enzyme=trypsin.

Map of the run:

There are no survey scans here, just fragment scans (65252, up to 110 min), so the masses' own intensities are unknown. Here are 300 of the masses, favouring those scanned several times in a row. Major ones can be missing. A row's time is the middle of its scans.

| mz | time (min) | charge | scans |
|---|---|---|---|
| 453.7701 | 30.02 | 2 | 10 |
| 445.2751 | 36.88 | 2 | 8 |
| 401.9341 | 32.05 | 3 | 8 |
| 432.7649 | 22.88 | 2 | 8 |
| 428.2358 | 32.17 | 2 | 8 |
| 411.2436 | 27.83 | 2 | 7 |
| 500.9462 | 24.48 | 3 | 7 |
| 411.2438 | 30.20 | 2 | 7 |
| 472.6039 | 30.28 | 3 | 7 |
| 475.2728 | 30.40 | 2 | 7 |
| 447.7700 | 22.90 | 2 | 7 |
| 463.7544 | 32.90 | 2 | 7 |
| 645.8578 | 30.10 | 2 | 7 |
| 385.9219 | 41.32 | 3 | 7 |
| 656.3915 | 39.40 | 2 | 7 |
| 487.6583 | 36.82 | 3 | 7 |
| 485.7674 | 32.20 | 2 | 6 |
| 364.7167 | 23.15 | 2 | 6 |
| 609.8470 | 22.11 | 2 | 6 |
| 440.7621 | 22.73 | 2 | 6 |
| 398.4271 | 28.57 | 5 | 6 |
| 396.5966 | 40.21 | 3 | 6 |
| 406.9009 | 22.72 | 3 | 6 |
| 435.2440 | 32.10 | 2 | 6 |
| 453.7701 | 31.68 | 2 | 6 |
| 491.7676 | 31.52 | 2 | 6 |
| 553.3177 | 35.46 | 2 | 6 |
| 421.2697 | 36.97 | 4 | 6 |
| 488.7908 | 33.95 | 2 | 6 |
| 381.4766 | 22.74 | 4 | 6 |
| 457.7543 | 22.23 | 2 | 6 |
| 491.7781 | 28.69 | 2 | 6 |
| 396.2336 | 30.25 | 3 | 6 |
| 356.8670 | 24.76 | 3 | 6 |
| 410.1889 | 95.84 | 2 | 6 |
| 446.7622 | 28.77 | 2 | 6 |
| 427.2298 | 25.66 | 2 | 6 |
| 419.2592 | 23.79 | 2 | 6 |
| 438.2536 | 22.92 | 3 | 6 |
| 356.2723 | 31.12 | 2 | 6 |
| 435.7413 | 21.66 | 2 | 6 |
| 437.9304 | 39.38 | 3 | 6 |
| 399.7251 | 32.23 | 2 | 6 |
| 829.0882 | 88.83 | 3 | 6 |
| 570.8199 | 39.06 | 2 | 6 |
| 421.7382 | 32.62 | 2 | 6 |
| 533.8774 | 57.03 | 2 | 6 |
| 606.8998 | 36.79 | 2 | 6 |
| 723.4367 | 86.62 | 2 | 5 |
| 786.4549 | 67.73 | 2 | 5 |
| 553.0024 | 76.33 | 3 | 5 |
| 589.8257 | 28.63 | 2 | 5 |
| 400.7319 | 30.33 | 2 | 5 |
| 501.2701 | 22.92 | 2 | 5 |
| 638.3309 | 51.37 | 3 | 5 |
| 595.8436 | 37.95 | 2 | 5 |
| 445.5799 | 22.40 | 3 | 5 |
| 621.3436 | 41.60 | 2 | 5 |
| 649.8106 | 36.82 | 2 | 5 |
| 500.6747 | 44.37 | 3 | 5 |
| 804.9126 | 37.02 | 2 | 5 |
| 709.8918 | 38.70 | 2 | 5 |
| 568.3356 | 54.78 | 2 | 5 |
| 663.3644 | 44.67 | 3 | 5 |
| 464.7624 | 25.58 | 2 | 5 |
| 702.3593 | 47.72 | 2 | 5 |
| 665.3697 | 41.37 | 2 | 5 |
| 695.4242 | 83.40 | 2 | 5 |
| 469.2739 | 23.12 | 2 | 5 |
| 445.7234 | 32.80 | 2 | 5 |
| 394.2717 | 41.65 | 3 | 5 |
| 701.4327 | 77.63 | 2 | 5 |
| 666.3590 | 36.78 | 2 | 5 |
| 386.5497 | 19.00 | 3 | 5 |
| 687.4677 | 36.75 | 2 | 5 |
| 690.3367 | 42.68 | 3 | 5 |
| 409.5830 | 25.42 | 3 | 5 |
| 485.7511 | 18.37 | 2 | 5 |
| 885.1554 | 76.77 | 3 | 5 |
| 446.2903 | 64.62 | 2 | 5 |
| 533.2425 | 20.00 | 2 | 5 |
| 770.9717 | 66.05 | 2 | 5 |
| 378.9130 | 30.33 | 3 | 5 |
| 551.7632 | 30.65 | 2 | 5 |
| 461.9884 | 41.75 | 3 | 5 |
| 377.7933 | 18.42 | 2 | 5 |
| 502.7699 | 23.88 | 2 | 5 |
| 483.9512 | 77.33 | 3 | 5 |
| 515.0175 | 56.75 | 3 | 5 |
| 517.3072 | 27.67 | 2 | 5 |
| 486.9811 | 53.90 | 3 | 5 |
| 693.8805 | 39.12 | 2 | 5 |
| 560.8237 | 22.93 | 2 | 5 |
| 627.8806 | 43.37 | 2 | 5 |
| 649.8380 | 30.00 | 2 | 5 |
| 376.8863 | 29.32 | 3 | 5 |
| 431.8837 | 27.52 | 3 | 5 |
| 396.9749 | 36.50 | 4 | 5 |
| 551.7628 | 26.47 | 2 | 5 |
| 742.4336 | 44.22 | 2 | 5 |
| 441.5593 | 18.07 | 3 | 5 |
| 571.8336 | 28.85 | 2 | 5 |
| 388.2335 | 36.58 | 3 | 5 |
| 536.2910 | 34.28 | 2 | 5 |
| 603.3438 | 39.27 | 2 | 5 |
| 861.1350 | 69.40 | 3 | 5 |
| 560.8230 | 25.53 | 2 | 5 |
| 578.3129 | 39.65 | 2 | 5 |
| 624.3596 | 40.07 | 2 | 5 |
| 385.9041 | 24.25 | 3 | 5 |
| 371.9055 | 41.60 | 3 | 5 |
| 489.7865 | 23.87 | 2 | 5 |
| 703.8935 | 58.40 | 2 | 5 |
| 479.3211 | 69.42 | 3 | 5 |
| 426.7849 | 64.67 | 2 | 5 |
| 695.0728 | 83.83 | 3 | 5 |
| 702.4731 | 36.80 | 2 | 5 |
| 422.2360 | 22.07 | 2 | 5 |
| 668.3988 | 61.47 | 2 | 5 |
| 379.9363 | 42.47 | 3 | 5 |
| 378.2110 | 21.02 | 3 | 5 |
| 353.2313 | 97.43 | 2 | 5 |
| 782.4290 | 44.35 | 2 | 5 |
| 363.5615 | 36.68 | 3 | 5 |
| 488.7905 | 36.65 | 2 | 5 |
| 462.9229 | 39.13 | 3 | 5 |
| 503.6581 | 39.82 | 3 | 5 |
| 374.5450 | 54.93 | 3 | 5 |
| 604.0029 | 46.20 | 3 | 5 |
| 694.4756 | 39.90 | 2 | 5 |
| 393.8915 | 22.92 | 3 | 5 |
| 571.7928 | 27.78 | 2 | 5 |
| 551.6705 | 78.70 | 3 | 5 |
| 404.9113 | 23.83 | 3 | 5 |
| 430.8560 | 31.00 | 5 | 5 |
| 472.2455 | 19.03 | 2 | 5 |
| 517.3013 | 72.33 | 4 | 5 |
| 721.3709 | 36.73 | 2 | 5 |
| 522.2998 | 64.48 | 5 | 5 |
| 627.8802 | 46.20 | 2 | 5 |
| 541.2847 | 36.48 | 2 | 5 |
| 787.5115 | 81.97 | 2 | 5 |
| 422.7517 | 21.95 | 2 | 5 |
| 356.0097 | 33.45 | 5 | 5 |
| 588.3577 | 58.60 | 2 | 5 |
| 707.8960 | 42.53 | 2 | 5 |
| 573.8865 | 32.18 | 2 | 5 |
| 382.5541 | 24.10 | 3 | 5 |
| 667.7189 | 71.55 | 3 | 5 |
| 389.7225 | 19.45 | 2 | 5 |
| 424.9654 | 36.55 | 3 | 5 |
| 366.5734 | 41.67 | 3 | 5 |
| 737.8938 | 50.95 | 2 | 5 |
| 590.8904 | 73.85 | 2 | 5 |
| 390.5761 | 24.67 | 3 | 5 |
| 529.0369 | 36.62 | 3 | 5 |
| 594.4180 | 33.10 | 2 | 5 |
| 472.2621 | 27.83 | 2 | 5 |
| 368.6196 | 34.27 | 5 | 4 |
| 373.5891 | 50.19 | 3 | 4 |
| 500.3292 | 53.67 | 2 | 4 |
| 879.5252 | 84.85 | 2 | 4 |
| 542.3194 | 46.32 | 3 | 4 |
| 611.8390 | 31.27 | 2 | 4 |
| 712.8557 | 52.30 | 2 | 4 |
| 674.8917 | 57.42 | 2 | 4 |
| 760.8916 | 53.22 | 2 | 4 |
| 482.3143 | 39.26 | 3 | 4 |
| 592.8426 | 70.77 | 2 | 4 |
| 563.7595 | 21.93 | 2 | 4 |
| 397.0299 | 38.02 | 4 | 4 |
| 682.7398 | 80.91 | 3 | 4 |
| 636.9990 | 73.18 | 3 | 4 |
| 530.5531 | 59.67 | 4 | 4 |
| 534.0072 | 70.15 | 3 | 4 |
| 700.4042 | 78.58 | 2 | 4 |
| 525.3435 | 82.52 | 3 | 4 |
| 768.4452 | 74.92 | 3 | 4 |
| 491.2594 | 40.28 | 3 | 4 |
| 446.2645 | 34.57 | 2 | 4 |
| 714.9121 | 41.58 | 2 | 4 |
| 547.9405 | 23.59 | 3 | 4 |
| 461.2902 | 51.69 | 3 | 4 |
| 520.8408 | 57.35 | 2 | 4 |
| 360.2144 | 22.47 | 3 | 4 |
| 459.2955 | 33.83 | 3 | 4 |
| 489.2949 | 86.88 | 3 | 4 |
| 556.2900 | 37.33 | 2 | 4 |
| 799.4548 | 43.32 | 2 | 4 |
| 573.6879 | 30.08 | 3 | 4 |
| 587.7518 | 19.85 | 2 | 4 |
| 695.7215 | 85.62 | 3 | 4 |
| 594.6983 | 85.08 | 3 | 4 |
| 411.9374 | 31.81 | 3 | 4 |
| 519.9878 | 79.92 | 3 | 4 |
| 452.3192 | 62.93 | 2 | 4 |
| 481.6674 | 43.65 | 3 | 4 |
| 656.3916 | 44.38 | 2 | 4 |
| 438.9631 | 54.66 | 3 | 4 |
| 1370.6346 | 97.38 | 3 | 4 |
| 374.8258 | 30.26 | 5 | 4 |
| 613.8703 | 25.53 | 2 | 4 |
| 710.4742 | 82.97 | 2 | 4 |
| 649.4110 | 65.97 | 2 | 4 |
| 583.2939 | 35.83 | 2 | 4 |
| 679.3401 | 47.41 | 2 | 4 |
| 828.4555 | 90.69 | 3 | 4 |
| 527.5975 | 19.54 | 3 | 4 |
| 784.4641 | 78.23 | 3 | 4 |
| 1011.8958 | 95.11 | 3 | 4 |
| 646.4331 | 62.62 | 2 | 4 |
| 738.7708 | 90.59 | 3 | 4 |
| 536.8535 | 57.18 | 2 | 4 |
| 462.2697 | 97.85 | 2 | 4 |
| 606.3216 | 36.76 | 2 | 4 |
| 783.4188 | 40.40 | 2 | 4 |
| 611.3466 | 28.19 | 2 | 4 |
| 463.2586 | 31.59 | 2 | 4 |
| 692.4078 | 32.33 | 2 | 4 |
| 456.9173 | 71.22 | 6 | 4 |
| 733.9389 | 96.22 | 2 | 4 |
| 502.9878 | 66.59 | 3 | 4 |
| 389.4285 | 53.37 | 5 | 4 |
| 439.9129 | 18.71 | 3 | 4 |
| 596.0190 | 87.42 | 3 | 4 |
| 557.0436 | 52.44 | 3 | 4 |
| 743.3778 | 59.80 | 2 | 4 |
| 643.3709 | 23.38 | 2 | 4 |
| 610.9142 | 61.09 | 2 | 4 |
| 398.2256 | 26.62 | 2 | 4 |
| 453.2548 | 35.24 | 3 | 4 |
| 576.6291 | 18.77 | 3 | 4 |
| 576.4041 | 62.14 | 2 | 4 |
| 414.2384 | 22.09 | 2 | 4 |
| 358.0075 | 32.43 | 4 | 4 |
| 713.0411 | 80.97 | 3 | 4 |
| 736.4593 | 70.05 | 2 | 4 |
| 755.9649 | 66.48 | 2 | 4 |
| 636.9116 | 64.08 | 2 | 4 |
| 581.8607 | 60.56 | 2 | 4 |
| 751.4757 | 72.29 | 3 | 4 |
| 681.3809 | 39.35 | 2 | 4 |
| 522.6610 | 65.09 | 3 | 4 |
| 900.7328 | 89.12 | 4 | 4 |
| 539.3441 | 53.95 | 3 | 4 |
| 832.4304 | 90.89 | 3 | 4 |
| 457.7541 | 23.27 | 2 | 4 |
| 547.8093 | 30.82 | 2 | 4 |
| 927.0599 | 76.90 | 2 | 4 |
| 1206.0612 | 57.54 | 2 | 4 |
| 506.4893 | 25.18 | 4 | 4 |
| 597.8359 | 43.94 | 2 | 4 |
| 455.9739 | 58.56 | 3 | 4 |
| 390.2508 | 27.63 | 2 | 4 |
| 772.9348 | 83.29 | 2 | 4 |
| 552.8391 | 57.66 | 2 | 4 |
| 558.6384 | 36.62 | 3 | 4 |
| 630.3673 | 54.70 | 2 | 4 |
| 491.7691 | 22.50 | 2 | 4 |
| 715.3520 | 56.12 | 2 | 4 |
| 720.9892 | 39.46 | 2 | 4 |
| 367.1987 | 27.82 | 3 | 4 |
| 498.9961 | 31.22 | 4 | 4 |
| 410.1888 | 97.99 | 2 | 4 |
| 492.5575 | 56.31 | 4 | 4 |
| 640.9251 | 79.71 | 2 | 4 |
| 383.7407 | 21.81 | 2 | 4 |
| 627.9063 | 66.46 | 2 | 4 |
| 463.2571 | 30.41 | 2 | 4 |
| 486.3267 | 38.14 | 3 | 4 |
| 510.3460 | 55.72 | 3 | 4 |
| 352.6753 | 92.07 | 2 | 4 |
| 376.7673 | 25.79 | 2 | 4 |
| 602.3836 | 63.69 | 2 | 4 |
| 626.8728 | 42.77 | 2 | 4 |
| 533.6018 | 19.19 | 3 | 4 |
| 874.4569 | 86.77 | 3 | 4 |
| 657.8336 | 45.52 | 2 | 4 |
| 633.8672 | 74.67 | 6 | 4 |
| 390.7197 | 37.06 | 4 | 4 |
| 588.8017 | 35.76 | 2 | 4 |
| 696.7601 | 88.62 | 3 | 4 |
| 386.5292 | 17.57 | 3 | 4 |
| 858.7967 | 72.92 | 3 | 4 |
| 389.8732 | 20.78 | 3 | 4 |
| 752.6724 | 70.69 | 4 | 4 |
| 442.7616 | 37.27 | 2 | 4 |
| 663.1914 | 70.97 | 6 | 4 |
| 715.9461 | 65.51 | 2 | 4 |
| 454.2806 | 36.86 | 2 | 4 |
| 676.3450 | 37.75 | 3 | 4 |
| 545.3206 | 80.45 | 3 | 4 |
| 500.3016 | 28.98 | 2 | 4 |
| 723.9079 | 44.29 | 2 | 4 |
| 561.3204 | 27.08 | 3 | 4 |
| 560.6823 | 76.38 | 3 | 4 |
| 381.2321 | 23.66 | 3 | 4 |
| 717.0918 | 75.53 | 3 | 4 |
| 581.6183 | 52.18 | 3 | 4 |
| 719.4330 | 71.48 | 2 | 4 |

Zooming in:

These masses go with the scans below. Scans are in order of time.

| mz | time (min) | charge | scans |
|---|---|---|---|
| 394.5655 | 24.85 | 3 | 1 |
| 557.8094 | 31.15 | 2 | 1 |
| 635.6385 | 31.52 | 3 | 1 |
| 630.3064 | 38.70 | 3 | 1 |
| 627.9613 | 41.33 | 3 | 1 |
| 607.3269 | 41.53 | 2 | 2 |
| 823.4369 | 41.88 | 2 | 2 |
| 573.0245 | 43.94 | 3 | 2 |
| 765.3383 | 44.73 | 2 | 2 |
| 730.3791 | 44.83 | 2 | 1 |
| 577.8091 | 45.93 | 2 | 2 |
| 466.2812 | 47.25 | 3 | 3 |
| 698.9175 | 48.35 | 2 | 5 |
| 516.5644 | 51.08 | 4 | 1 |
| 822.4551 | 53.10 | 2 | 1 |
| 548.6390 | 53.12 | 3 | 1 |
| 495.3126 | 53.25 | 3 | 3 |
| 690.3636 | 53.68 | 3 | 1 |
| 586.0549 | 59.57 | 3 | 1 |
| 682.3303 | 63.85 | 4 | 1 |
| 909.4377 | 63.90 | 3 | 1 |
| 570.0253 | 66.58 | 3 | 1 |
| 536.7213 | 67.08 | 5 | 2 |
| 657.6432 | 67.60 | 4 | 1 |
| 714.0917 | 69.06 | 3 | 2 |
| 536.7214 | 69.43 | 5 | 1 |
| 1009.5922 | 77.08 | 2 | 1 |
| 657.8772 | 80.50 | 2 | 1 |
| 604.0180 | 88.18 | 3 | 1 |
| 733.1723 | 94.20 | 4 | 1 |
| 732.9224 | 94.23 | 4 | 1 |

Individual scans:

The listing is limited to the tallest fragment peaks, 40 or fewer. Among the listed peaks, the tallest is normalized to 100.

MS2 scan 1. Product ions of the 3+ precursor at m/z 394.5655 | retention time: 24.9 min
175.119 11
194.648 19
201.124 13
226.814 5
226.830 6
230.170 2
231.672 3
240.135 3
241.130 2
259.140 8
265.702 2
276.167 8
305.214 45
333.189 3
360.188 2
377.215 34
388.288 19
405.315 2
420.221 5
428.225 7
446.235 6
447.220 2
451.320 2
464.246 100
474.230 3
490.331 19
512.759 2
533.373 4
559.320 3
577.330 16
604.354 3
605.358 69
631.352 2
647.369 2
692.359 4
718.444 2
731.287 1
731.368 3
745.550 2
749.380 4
Peptide call: K[TMTpro]GDLSTTR (0.98)
Marked peaks:
y1 175.119
y2 276.167
y3 377.215
y4 464.246
y5 577.330
y6 692.359
y7 749.380
b2 490.331
b3 605.358
b4 718.444
y2-NH3 259.140
y3-NH3 360.188
y4-H2O 446.235
y4-NH3 447.220
y5-H2O 559.320
y7-H2O 731.368
a1 405.315
LS internal 201.124
tag ion 305.214

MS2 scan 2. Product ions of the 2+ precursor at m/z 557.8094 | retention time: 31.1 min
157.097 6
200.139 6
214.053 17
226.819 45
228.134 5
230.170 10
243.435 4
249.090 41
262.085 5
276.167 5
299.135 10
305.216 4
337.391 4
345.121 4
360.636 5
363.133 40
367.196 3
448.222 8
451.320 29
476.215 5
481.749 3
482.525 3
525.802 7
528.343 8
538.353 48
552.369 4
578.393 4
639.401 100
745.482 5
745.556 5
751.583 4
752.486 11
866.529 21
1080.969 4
Peptide call: TM[Oxidation]NITSK[TMTpro] (0.99)
Marked peaks:
y1 451.320
y2 538.353
y3 639.401
y4 752.486
y5 866.529
b2 249.090
b3 363.133
b4 476.215
b3-CH4SO 299.135
b3-H2O 345.121
a4 448.222
NI-CO internal 200.139
NI internal 228.134
M[Oxidation]N internal 262.085
tag ion 305.216

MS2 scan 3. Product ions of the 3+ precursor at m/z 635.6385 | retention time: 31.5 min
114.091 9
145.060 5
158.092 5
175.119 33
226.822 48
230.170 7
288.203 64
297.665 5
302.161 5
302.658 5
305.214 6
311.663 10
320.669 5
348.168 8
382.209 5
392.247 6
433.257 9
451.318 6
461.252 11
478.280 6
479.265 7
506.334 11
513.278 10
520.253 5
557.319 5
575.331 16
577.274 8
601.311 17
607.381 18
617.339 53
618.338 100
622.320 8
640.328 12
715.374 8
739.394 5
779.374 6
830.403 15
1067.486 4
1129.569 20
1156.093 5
Peptide call: [TMTpro]-M[Oxidation]TSVGSQDTTGPM[Oxidation]TR (0.90)
Marked peaks:
y1 175.119
y4 520.253
y5 577.274
y7 779.374
b3 640.328
b4 739.394
y1-NH3 158.092
y5-CH4SO 513.278
y7-CH4SO 715.374
y8-CH4SO 830.403
b3-H2O 622.320
tag ion 305.214

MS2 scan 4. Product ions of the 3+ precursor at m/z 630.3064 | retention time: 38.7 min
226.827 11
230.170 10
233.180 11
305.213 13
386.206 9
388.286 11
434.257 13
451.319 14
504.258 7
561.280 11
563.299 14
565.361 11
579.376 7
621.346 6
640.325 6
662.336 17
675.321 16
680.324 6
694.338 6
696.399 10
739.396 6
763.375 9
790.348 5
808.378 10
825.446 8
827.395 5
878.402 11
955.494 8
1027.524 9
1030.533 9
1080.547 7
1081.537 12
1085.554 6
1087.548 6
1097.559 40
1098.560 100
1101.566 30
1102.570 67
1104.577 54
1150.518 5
Relative to scan 3, the neutral mass is about 16.00 Da lighter. Shared peaks include that scan's b3 and b4. Shifted by that mass: that scan's y4 to 504.258, y5 to 561.280, y7 to 763.375.
Peptide call: [TMTpro]-M[Oxidation]TSVGSQDTTGPMTR (0.90)
Marked peaks:
y4 504.258
y5 561.280
y7 763.375
y8 878.402
y11 1150.518
b3 640.325
b4 739.396
tag ion 305.213

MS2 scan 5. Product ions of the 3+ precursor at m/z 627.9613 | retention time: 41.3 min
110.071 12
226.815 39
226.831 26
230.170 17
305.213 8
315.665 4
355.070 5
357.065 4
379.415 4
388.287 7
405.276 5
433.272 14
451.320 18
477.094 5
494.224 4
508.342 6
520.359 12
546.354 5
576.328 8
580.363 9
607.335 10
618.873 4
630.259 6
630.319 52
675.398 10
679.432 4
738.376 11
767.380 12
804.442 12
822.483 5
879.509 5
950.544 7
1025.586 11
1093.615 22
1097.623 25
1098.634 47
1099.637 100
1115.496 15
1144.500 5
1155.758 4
Peptide call: [TMTpro]-QSSMFDDHPASAER (0.90)
Marked peaks:
y6 630.319
y6^2 315.665
y7 767.380
y10 1144.500
b1 433.272
b3 607.335
b4 738.376
b7 1115.496
a1 405.276
Imm-H 110.071
tag ion 305.213

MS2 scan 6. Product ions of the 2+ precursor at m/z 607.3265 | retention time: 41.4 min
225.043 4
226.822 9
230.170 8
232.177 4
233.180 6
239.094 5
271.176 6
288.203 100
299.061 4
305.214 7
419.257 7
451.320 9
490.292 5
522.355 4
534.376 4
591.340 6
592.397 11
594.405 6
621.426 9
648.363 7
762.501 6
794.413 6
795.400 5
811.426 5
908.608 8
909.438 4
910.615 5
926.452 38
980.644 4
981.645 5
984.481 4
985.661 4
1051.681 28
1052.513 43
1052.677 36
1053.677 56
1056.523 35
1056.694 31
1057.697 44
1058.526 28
Peptide call: [TMTpro]-NATGYDLR (0.99)
Marked peaks:
y2 288.203
y7 795.400
b1 419.257
b2 490.292
b3 591.340
b4 648.363
b5 811.426
b6 926.452
y2-NH3 271.176
tag ion 305.214

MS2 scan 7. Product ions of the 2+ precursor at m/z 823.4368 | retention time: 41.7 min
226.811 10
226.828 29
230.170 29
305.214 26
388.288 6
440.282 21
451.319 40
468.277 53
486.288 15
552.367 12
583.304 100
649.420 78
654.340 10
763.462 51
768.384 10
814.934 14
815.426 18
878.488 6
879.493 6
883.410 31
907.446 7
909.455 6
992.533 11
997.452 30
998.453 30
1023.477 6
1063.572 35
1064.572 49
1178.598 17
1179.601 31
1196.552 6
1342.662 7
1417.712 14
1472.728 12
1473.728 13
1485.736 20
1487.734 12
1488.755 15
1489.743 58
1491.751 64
Peptide call: [TMTpro]-YN[Deamidated]ANDNPTK[TMTpro] (0.99)
Marked peaks:
y1 451.319
y2 552.367
y3 649.420
y4 763.462
y5 878.488
y6 992.533
y7 1063.572
y8 1178.598
b1 468.277
b2 583.304
b3 654.340
b4 768.384
b5 883.410
b6 997.452
a1 440.282
tag ion 305.214
y5+i 879.493
b6+i 998.453

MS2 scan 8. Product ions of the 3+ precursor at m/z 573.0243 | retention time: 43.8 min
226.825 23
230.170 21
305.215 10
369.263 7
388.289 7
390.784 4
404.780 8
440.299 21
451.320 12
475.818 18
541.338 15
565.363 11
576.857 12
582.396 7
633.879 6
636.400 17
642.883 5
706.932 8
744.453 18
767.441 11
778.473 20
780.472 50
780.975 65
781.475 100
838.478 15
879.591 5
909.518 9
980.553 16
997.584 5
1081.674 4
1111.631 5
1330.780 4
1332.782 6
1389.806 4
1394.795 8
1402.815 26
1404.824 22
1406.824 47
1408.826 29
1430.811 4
Peptide call: [TMTpro]-K[TMTpro]AAAMANK[TMTpro] (0.99)
Marked peaks:
y1 451.320
y2 565.363
y3 636.400
y4 767.441
y5 838.478
y6 909.518
y7 980.553
b1^2 369.263
b2^2 404.780
b3 879.591
b3^2 440.299
b4^2 475.818
b5 1081.674
b5^2 541.338
b6^2 576.857
b7^2 633.879
tag ion 305.215

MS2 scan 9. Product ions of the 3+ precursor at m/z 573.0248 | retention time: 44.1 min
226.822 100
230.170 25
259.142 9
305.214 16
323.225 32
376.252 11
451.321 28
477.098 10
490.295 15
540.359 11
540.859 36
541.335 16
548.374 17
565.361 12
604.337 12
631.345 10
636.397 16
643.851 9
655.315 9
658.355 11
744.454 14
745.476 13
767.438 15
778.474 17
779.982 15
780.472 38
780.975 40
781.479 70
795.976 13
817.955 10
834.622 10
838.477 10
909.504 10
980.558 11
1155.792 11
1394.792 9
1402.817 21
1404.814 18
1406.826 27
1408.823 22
The same precursor as scan 8 and at about the same time. Recurring here: that scan's b5^2, y1, y2, y3, y4, y5, y6 and y7.
Peptide call: [TMTpro]-K[TMTpro]AAAMANK[TMTpro] (0.90)
Marked peaks:
y1 451.321
y2 565.361
y3 636.397
y4 767.438
y5 838.477
y6 909.504
y7 980.558
b5^2 541.335
tag ion 305.214

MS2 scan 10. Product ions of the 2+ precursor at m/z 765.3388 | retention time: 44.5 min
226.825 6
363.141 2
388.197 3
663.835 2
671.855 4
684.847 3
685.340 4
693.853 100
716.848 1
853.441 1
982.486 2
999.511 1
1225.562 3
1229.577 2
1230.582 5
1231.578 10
Peptide call: no confident match

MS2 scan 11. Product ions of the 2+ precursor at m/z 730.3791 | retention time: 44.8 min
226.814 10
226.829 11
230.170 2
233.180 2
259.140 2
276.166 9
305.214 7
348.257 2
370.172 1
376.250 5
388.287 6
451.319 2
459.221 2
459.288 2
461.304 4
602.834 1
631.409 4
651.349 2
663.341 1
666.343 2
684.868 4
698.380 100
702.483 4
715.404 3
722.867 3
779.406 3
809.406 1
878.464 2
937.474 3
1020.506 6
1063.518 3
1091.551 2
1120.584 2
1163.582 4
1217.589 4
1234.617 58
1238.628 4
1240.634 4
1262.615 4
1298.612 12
Peptide call: [TMTpro]-AM[Oxidation]GAQYLETR (0.90)
Marked peaks:
y2 276.166
y6 809.406
y8 937.474
b1 376.250
b4 651.349
b5 779.406
y2-NH3 259.140
y5-H2O 663.341
y9-CH4SO 1020.506
b2-CH4SO 459.288
b5-CH4SO 715.404
b6-CH4SO 878.464
a1 348.257
prec-CH4SO^2 698.380
tag ion 305.214

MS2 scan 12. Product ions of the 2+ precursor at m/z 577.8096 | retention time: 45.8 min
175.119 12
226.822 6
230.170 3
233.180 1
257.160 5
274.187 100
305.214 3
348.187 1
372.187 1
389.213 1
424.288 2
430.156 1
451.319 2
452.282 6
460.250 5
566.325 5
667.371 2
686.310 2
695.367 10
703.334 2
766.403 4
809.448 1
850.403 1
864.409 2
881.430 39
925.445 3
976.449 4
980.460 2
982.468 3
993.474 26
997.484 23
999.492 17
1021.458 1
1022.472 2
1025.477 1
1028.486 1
Peptide call: [TMTpro]-FNEADVR (0.99)
Marked peaks:
y1 175.119
y2 274.187
y3 389.213
y4 460.250
y6 703.334
b1 452.282
b2 566.325
b3 695.367
b4 766.403
b5 881.430
y2-NH3 257.160
y3-NH3 372.187
y6-NH3 686.310
b5-NH3 864.409
a1 424.288
a3 667.371
NEAD internal 430.156
tag ion 305.214

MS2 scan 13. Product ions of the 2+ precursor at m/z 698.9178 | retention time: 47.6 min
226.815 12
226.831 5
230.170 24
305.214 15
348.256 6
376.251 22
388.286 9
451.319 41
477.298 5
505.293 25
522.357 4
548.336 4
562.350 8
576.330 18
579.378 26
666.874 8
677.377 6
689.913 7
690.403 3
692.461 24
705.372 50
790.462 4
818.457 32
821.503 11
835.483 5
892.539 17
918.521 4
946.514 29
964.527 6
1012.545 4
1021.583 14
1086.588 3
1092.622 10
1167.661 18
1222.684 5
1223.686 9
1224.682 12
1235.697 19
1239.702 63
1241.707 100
Peptide call: [TMTpro]-AEAELQK[TMTpro] (0.99)
Marked peaks:
y1 451.319
y2 579.378
y3 692.461
y4 821.503
y5 892.539
y6 1021.583
b1 376.251
b2 505.293
b3 576.330
b4 705.372
b5 818.457
b6 946.514
y2-NH3 562.350
a1 348.256
a2 477.298
a3 548.336
a4 677.377
a5 790.462
a6 918.521
prec-H2O^2 689.913
prec-NH3^2 690.403
tag ion 305.214

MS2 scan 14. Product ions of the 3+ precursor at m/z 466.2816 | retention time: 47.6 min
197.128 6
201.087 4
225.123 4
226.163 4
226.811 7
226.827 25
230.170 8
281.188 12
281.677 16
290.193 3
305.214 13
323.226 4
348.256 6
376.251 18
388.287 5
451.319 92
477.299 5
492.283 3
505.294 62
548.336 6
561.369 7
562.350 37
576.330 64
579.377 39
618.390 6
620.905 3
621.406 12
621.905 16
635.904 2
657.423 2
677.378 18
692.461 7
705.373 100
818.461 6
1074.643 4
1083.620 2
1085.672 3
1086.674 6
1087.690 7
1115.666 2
Same neutral mass as scan 13, at another charge and at about the same time. Shared peaks include that scan's b1, b2, b3, b4, b5, y1, y2 and y3.
Peptide call: [TMTpro]-AEAELQK[TMTpro] (0.98)
Marked peaks:
y1 451.319
y1^2 226.163
y2 579.377
y2^2 290.193
y3 692.461
b1 376.251
b2 505.294
b3 576.330
b4 705.373
b5 818.461
y2-H2O 561.369
y2-NH3 562.350
y2-NH3^2 281.677
a1 348.256
a2 477.299
a3 548.336
a4 677.378
EA internal 201.087
tag ion 305.214

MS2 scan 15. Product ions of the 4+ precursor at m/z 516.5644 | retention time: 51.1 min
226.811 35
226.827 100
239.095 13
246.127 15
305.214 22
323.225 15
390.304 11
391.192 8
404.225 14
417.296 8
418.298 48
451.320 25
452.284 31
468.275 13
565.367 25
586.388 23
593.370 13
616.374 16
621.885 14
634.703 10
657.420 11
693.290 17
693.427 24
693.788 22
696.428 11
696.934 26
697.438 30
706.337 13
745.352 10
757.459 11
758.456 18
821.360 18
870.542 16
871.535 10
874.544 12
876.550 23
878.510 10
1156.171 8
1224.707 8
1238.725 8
Peptide call: [TMTpro]-FIQQGHK[TMTpro]VIATGR (0.99)
Marked peaks:
y4 404.225
y6 616.374
y8^2 593.370
y9^2 621.885
b1 452.284
b2 565.367
b3 693.427
b5 878.510
tag ion 305.214
Likely interfering peptide: [TMTpro]-IPAAADDTVTDR/3 at m/z 516.94, with y3 391.192, b3 586.388, y6 706.337, y7 821.360

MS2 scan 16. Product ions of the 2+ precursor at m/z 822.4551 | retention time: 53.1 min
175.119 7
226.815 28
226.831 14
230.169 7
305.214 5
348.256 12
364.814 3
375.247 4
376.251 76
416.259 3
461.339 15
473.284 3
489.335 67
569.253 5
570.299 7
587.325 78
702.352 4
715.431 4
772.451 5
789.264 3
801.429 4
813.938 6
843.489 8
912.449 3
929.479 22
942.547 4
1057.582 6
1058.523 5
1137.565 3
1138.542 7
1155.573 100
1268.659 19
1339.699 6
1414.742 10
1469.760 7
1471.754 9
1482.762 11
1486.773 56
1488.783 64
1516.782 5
Peptide call: [TMTpro]-AIPEGAVDNGQLR (0.99)
Marked peaks:
y1 175.119
y3 416.259
y4 473.284
y5 587.325
y6 702.352
y9 929.479
y10 1058.523
y11 1155.573
y12 1268.659
b1 376.251
b2 489.335
b4 715.431
b5 772.451
b6 843.489
b8 1057.582
y5-NH3 570.299
y9-NH3 912.449
y11-H2O 1137.565
y11-NH3 1138.542
a1 348.256
a2 461.339
prec-NH3^2 813.938
PEGAVD internal 569.253
tag ion 305.214

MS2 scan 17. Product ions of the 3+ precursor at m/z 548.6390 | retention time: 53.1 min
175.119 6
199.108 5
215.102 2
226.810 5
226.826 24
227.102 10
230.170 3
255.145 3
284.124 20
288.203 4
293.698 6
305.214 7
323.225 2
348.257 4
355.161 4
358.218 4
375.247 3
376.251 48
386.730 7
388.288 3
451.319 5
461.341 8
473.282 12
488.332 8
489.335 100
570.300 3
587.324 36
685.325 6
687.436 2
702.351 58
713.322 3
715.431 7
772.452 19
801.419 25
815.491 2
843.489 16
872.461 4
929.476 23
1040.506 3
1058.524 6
The same neutral mass as scan 16, in a different charge state and at about the same time. The peaks in common include scan 16's b5, b6, y1, y4, y5, y6, y9 and y10.
Peptide call: [TMTpro]-AIPEGAVDNGQLR (0.99)
Marked peaks:
y1 175.119
y2 288.203
y4 473.282
y5 587.324
y6 702.351
y7 801.419
y8 872.461
y9 929.476
y10 1058.524
b1 376.251
b2 489.335
b4 715.431
b5 772.452
b6 843.489
y5-NH3 570.300
y6-NH3 685.325
y10-H2O 1040.506
a1 348.257
a2 461.341
a4 687.436
a6 815.491
PE-CO internal 199.108
VD internal 215.102
PE internal 227.102
PEG internal 284.124
PEGA internal 355.161
tag ion 305.214

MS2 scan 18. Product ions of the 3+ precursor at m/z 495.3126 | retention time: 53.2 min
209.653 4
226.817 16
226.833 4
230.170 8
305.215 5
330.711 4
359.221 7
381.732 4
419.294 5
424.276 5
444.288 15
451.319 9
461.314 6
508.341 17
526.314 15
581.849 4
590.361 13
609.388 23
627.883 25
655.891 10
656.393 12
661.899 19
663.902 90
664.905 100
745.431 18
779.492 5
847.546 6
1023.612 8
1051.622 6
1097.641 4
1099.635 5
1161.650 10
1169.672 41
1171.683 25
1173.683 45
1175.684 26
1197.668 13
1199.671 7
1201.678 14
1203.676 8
Peptide call: [TMTpro]-RPFGITGK[TMTpro] (0.90)
Marked peaks:
y1 451.319
y2 508.341
y3 609.388
y5 779.492
y7 1023.612
b1 461.314
b4^2 381.732
b4-NH3 745.431
tag ion 305.215

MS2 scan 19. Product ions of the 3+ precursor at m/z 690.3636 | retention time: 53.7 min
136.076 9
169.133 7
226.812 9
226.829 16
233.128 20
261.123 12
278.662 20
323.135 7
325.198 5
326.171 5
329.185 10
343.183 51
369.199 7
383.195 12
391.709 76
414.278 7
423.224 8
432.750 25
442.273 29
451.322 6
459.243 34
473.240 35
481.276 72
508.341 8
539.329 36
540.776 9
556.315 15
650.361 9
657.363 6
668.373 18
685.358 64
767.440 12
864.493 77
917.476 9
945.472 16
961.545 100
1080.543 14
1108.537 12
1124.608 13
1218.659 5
Peptide call: [TMTpro]-HNEPYYPPVEPARPV (0.99)
Marked peaks:
y5 539.329
y6 668.373
y7 767.440
y8 864.493
y8^2 432.750
y9 961.545
y9^2 481.276
y10 1124.608
b1 442.273
b2 556.315
b2^2 278.662
b3 685.358
b3^2 343.183
b4^2 391.709
b5 945.472
b5^2 473.240
b6 1108.537
y6-H2O 650.361
b4-NH3^2 383.195
a1 414.278
a3 657.363
a5 917.476
a6 1080.543
PY-CO internal 233.128
PY internal 261.123
PAR internal 325.198
PVE internal 326.171
PPVE internal 423.224
Imm-Y 136.076

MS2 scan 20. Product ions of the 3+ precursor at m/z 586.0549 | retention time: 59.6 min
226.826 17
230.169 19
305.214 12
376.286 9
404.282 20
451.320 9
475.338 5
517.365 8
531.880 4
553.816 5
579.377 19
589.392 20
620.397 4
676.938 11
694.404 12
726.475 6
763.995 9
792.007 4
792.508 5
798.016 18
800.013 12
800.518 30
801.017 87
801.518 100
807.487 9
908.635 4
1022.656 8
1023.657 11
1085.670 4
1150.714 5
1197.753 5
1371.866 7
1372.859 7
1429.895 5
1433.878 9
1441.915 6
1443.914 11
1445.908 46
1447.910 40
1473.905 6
Peptide call: [TMTpro]-VIK[TMTpro]LDQK[TMTpro] (0.99)
Marked peaks:
y1 451.320
y2 579.377
y3 694.404
y4 807.487
y5^2 620.397
y6^2 676.938
b1 404.282
b2 517.365
b3^2 475.338
b4^2 531.880
b5^2 589.392
a1 376.286
tag ion 305.214

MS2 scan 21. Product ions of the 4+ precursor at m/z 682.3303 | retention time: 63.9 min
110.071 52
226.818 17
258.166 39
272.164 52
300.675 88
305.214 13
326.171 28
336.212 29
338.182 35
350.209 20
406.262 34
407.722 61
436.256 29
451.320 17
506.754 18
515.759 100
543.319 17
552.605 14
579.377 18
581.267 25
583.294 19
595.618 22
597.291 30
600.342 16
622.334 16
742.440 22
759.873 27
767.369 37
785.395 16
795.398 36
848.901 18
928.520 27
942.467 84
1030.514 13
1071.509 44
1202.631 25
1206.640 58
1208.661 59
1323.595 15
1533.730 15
Peptide call: [TMTpro]-THGVDTDYPLDHEFITGGEYR (0.99)
Marked peaks:
y2 338.182
y5 581.267
y7 795.398
y8 942.467
y9 1071.509
y11 1323.595
y13 1533.730
y13^2 767.369
y14^2 848.901
b1 406.262
b2 543.319
b2^2 272.164
b3 600.342
b3^2 300.675
b4^2 350.209
b5^2 407.722
b7 1030.514
b7^2 515.759
b8^2 597.291
b11^2 759.873
b12^3 552.605
b13^3 595.618
b7-H2O^2 506.754
PLD internal 326.171
Imm-H 110.071
tag ion 305.214

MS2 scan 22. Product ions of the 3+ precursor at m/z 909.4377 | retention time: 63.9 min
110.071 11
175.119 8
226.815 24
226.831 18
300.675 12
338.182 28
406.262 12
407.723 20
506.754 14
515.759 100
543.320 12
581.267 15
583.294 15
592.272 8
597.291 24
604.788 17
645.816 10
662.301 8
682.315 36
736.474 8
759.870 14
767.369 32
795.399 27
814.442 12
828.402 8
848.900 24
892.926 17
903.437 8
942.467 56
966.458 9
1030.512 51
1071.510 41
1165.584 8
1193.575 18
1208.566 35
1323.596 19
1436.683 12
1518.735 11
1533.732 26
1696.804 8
Same neutral mass as scan 21, in a different charge state and at about the same time. Shared peaks include that scan's y5, y7, y8, y9, y11, y13, y13^2 and y14^2.
Peptide call: [TMTpro]-THGVDTDYPLDHEFITGGEYR (0.99)
Marked peaks:
y1 175.119
y2 338.182
y5 581.267
y6 682.315
y7 795.399
y8 942.467
y9 1071.510
y10 1208.566
y10^2 604.788
y11 1323.596
y11^2 662.301
y12 1436.683
y13 1533.732
y13^2 767.369
y14 1696.804
y14^2 848.900
b1 406.262
b2 543.320
b3^2 300.675
b5 814.442
b5^2 407.723
b7 1030.512
b7^2 515.759
b8 1193.575
b8^2 597.291
b9^2 645.816
b11 1518.735
b11^2 759.870
b12^2 828.402
b13^2 892.926
b14^2 966.458
b7-H2O^2 506.754
a8 1165.584
prec-H2O^3 903.437
PLDHE internal 592.272
Imm-H 110.071

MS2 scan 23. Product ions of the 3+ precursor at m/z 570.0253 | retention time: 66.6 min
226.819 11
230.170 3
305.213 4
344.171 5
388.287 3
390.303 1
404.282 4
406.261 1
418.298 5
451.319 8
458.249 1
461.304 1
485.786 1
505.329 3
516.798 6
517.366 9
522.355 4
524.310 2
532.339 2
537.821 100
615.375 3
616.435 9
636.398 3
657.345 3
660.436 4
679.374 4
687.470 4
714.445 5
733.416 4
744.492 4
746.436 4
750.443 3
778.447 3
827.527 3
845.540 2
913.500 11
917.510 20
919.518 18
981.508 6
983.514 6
Peptide call: [TMTpro]-VLVAGTLNNAK[TMTpro] (0.99)
Marked peaks:
y1 451.319
y2 522.355
y3 636.398
y4 750.443
b1 404.282
b2 517.366
b3 616.435
b4 687.470
b5 744.492
b6 845.540
y2-NH3 505.329
y4-NH3 733.416
b6-H2O 827.527
tag ion 305.213

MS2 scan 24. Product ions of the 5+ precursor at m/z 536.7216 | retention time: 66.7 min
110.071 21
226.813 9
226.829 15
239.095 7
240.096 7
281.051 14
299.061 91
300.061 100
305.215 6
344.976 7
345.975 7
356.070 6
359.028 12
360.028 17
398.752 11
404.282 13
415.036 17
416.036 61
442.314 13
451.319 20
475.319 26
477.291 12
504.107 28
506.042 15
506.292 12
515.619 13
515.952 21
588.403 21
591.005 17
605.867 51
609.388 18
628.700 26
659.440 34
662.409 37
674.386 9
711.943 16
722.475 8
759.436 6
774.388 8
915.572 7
Peptide call: [TMTpro]-VALAHLLN[Deamidated]REEMNK[TMTpro]K[TMTpro] (0.50); else [TMTpro]-VALAHLLNREEMN[Deamidated]K[TMTpro]K[TMTpro] (0.40)
The doubt is over which residue is modified.
Marked peaks (best match):
y1 451.319
y2^2 442.314
y9^3 591.005
y10^3 628.700
y11^3 674.386
y14^3 759.436
b1 404.282
b2 475.319
b3 588.403
b4 659.440
b5^2 398.752
Imm-H 110.071
tag ion 305.215

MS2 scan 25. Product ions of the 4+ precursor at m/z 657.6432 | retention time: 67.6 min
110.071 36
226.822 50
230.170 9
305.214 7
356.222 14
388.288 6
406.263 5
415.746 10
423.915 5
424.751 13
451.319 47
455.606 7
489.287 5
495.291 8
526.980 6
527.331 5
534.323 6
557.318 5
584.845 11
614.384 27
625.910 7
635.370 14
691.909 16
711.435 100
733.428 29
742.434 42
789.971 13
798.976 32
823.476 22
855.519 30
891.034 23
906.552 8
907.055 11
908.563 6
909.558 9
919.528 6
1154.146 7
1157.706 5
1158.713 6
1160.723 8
Peptide call: none found

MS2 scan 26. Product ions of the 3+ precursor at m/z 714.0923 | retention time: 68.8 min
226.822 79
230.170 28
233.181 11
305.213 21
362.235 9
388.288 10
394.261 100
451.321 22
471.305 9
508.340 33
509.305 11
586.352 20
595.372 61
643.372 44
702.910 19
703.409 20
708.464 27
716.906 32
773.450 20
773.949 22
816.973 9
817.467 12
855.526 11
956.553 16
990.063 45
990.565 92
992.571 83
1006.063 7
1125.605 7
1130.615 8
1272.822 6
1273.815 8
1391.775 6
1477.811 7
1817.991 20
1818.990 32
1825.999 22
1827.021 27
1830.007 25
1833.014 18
Peptide call: [TMTpro]-GFK[TMTpro]TENFLSGK[TMTpro] (0.99)
Marked peaks:
y1 451.321
y2 508.340
y3 595.372
y4 708.464
y5 855.526
b1 362.235
b2 509.305
b3^2 471.305
b5^2 586.352
b6^2 643.372
b7^2 716.906
b8^2 773.450
b9^2 816.973
tag ion 305.213
b8^2+i 773.949

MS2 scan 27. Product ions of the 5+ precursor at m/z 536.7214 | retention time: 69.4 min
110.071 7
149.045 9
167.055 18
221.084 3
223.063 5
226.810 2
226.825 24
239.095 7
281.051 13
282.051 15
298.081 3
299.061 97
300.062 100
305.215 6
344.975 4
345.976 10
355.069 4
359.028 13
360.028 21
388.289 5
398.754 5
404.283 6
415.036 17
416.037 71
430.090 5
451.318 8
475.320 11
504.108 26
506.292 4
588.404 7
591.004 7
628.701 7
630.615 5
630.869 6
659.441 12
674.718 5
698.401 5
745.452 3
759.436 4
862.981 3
Peptide call: [TMTpro]-VALAHLLN[Deamidated]REEMNK[TMTpro]K[TMTpro] (0.60); else [TMTpro]-VALAHLLNREEMN[Deamidated]K[TMTpro]K[TMTpro] (0.20)
The doubt is over which residue is modified.
Marked peaks (best match):
y1 451.318
y9^3 591.004
y10^3 628.701
y14^3 759.436
b1 404.283
b2 475.320
b3 588.404
b4 659.441
b5^2 398.754
Imm-H 110.071
tag ion 305.215

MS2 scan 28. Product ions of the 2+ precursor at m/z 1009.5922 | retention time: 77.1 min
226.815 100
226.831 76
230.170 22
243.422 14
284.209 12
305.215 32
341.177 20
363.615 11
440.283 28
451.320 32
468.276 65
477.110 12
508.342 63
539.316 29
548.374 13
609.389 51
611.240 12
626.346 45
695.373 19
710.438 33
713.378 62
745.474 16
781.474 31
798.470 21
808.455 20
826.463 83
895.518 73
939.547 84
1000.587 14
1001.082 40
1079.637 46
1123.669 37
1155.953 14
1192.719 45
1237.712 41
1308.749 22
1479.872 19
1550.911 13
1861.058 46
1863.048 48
Peptide call: [TMTpro]-YASSILALNATTGK[TMTpro] (0.99)
Marked peaks:
y1 451.320
y2 508.342
y3 609.389
y4 710.438
y5 781.474
y6 895.518
y8 1079.637
y9 1192.719
y12 1479.872
y13 1550.911
b1 468.276
b2 539.316
b3 626.346
b4 713.378
b5 826.463
b6 939.547
b8 1123.669
b9 1237.712
b10 1308.749
b4-H2O 695.373
b5-H2O 808.455
a1 440.283
a5 798.470
prec-H2O^2 1000.587
prec-NH3^2 1001.082
tag ion 305.215

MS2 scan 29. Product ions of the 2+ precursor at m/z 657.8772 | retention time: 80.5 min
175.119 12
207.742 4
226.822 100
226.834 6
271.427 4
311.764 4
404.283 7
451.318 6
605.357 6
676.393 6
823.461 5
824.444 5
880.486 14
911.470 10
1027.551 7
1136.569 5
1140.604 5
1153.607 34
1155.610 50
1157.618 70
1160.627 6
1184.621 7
Peptide call: [TMTpro]-VSNAFGFLR (0.99)
Marked peaks:
y1 175.119
y7 824.444
y8 911.470
b1 404.283
b3 605.357
b4 676.393
b5 823.461
b6 880.486
b7 1027.551

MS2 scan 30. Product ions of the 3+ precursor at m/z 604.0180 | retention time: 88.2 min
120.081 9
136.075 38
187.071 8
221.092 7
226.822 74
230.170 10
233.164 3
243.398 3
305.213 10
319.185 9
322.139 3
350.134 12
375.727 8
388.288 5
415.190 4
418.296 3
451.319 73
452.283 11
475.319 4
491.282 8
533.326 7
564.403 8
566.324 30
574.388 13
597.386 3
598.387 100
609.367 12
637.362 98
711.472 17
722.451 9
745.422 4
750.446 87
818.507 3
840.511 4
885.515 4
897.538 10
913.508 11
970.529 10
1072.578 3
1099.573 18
Peptide call: [TMTpro]-FNALYGEIFK[TMTpro] (0.99)
Marked peaks:
y1 451.319
y2 598.387
y3 711.472
y4 840.511
y5 897.538
b1 452.283
b2 566.324
b3 637.362
b4 750.446
b5 913.508
b6 970.529
b7 1099.573
a3 609.367
a4 722.451
a5 885.515
GE internal 187.071
YG internal 221.092
YGE internal 350.134
Imm-F 120.081
Imm-Y 136.075
tag ion 305.213

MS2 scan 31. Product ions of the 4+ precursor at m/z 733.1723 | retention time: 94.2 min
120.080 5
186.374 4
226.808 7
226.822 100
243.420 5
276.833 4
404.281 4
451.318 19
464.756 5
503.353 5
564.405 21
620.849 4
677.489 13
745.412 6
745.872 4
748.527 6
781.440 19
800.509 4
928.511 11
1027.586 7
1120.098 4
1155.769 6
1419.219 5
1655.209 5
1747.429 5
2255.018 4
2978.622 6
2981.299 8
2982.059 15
Peptide call: [TMTpro]-VVYDFVNVIQGDATLNQALIK[TMTpro] at M+1 (0.90)
Marked peaks:
y1 451.318
y2 564.405
y3 677.489
y4 748.527
b1 404.281
b2 503.353
b4 781.440
b5 928.511
b6 1027.586
Imm-F 120.080

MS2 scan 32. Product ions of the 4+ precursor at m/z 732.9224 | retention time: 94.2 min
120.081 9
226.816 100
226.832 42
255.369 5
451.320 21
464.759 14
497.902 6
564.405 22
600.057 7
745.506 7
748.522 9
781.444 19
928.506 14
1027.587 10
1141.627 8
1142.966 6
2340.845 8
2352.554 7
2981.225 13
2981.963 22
Peptide call: [TMTpro]-VVYDFVNVIQGDATLNQALIK[TMTpro] (0.90)
Marked peaks:
y1 451.320
y2 564.405
y4 748.522
b4 781.444
b5 928.506
b6 1027.587
b7 1141.627
Imm-F 120.081

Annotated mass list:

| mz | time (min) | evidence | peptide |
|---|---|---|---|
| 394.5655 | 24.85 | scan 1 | K[TMTpro]GDLSTTR |
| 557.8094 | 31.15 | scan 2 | TM[Oxidation]NITSK[TMTpro] |
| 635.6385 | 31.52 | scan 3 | [TMTpro]-M[Oxidation]TSVGSQDTTGPM[Oxidation]TR |
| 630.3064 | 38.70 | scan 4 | [TMTpro]-M[Oxidation]TSVGSQDTTGPMTR |
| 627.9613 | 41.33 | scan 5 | [TMTpro]-QSSMFDDHPASAER |
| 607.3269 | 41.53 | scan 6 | [TMTpro]-NATGYDLR |
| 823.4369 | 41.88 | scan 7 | [TMTpro]-YN[Deamidated]ANDNPTK[TMTpro] |
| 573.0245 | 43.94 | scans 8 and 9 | [TMTpro]-K[TMTpro]AAAMANK[TMTpro] |
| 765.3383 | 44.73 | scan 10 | no label |
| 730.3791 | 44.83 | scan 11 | [TMTpro]-AM[Oxidation]GAQYLETR |
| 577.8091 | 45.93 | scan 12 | [TMTpro]-FNEADVR |
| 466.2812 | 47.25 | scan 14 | [TMTpro]-AEAELQK[TMTpro] |
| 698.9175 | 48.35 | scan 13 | [TMTpro]-AEAELQK[TMTpro] |
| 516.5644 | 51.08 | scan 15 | [TMTpro]-FIQQGHK[TMTpro]VIATGR |
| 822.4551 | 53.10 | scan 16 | [TMTpro]-AIPEGAVDNGQLR |
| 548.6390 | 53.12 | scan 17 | [TMTpro]-AIPEGAVDNGQLR |
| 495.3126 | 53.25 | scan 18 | [TMTpro]-RPFGITGK[TMTpro] |
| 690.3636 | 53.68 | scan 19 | [TMTpro]-HNEPYYPPVEPARPV |
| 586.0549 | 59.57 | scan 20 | [TMTpro]-VIK[TMTpro]LDQK[TMTpro] |
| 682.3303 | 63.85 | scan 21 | [TMTpro]-THGVDTDYPLDHEFITGGEYR |
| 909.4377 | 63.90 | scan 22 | [TMTpro]-THGVDTDYPLDHEFITGGEYR |
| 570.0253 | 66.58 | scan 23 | [TMTpro]-VLVAGTLNNAK[TMTpro] |
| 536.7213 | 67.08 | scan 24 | [TMTpro]-VALAHLLN[Deamidated]REEMNK[TMTpro]K[TMTpro] (site uncertain) |
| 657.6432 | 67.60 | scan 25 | no label |
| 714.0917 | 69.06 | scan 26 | [TMTpro]-GFK[TMTpro]TENFLSGK[TMTpro] |
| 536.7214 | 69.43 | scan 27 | [TMTpro]-VALAHLLN[Deamidated]REEMNK[TMTpro]K[TMTpro] (uncertain) |
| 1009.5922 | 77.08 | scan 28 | [TMTpro]-YASSILALNATTGK[TMTpro] |
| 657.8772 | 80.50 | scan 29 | [TMTpro]-VSNAFGFLR |
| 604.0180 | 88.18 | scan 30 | [TMTpro]-FNALYGEIFK[TMTpro] |
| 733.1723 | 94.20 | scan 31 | [TMTpro]-VVYDFVNVIQGDATLNQALIK[TMTpro] at M+1 |
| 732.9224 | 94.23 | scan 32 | [TMTpro]-VVYDFVNVIQGDATLNQALIK[TMTpro] |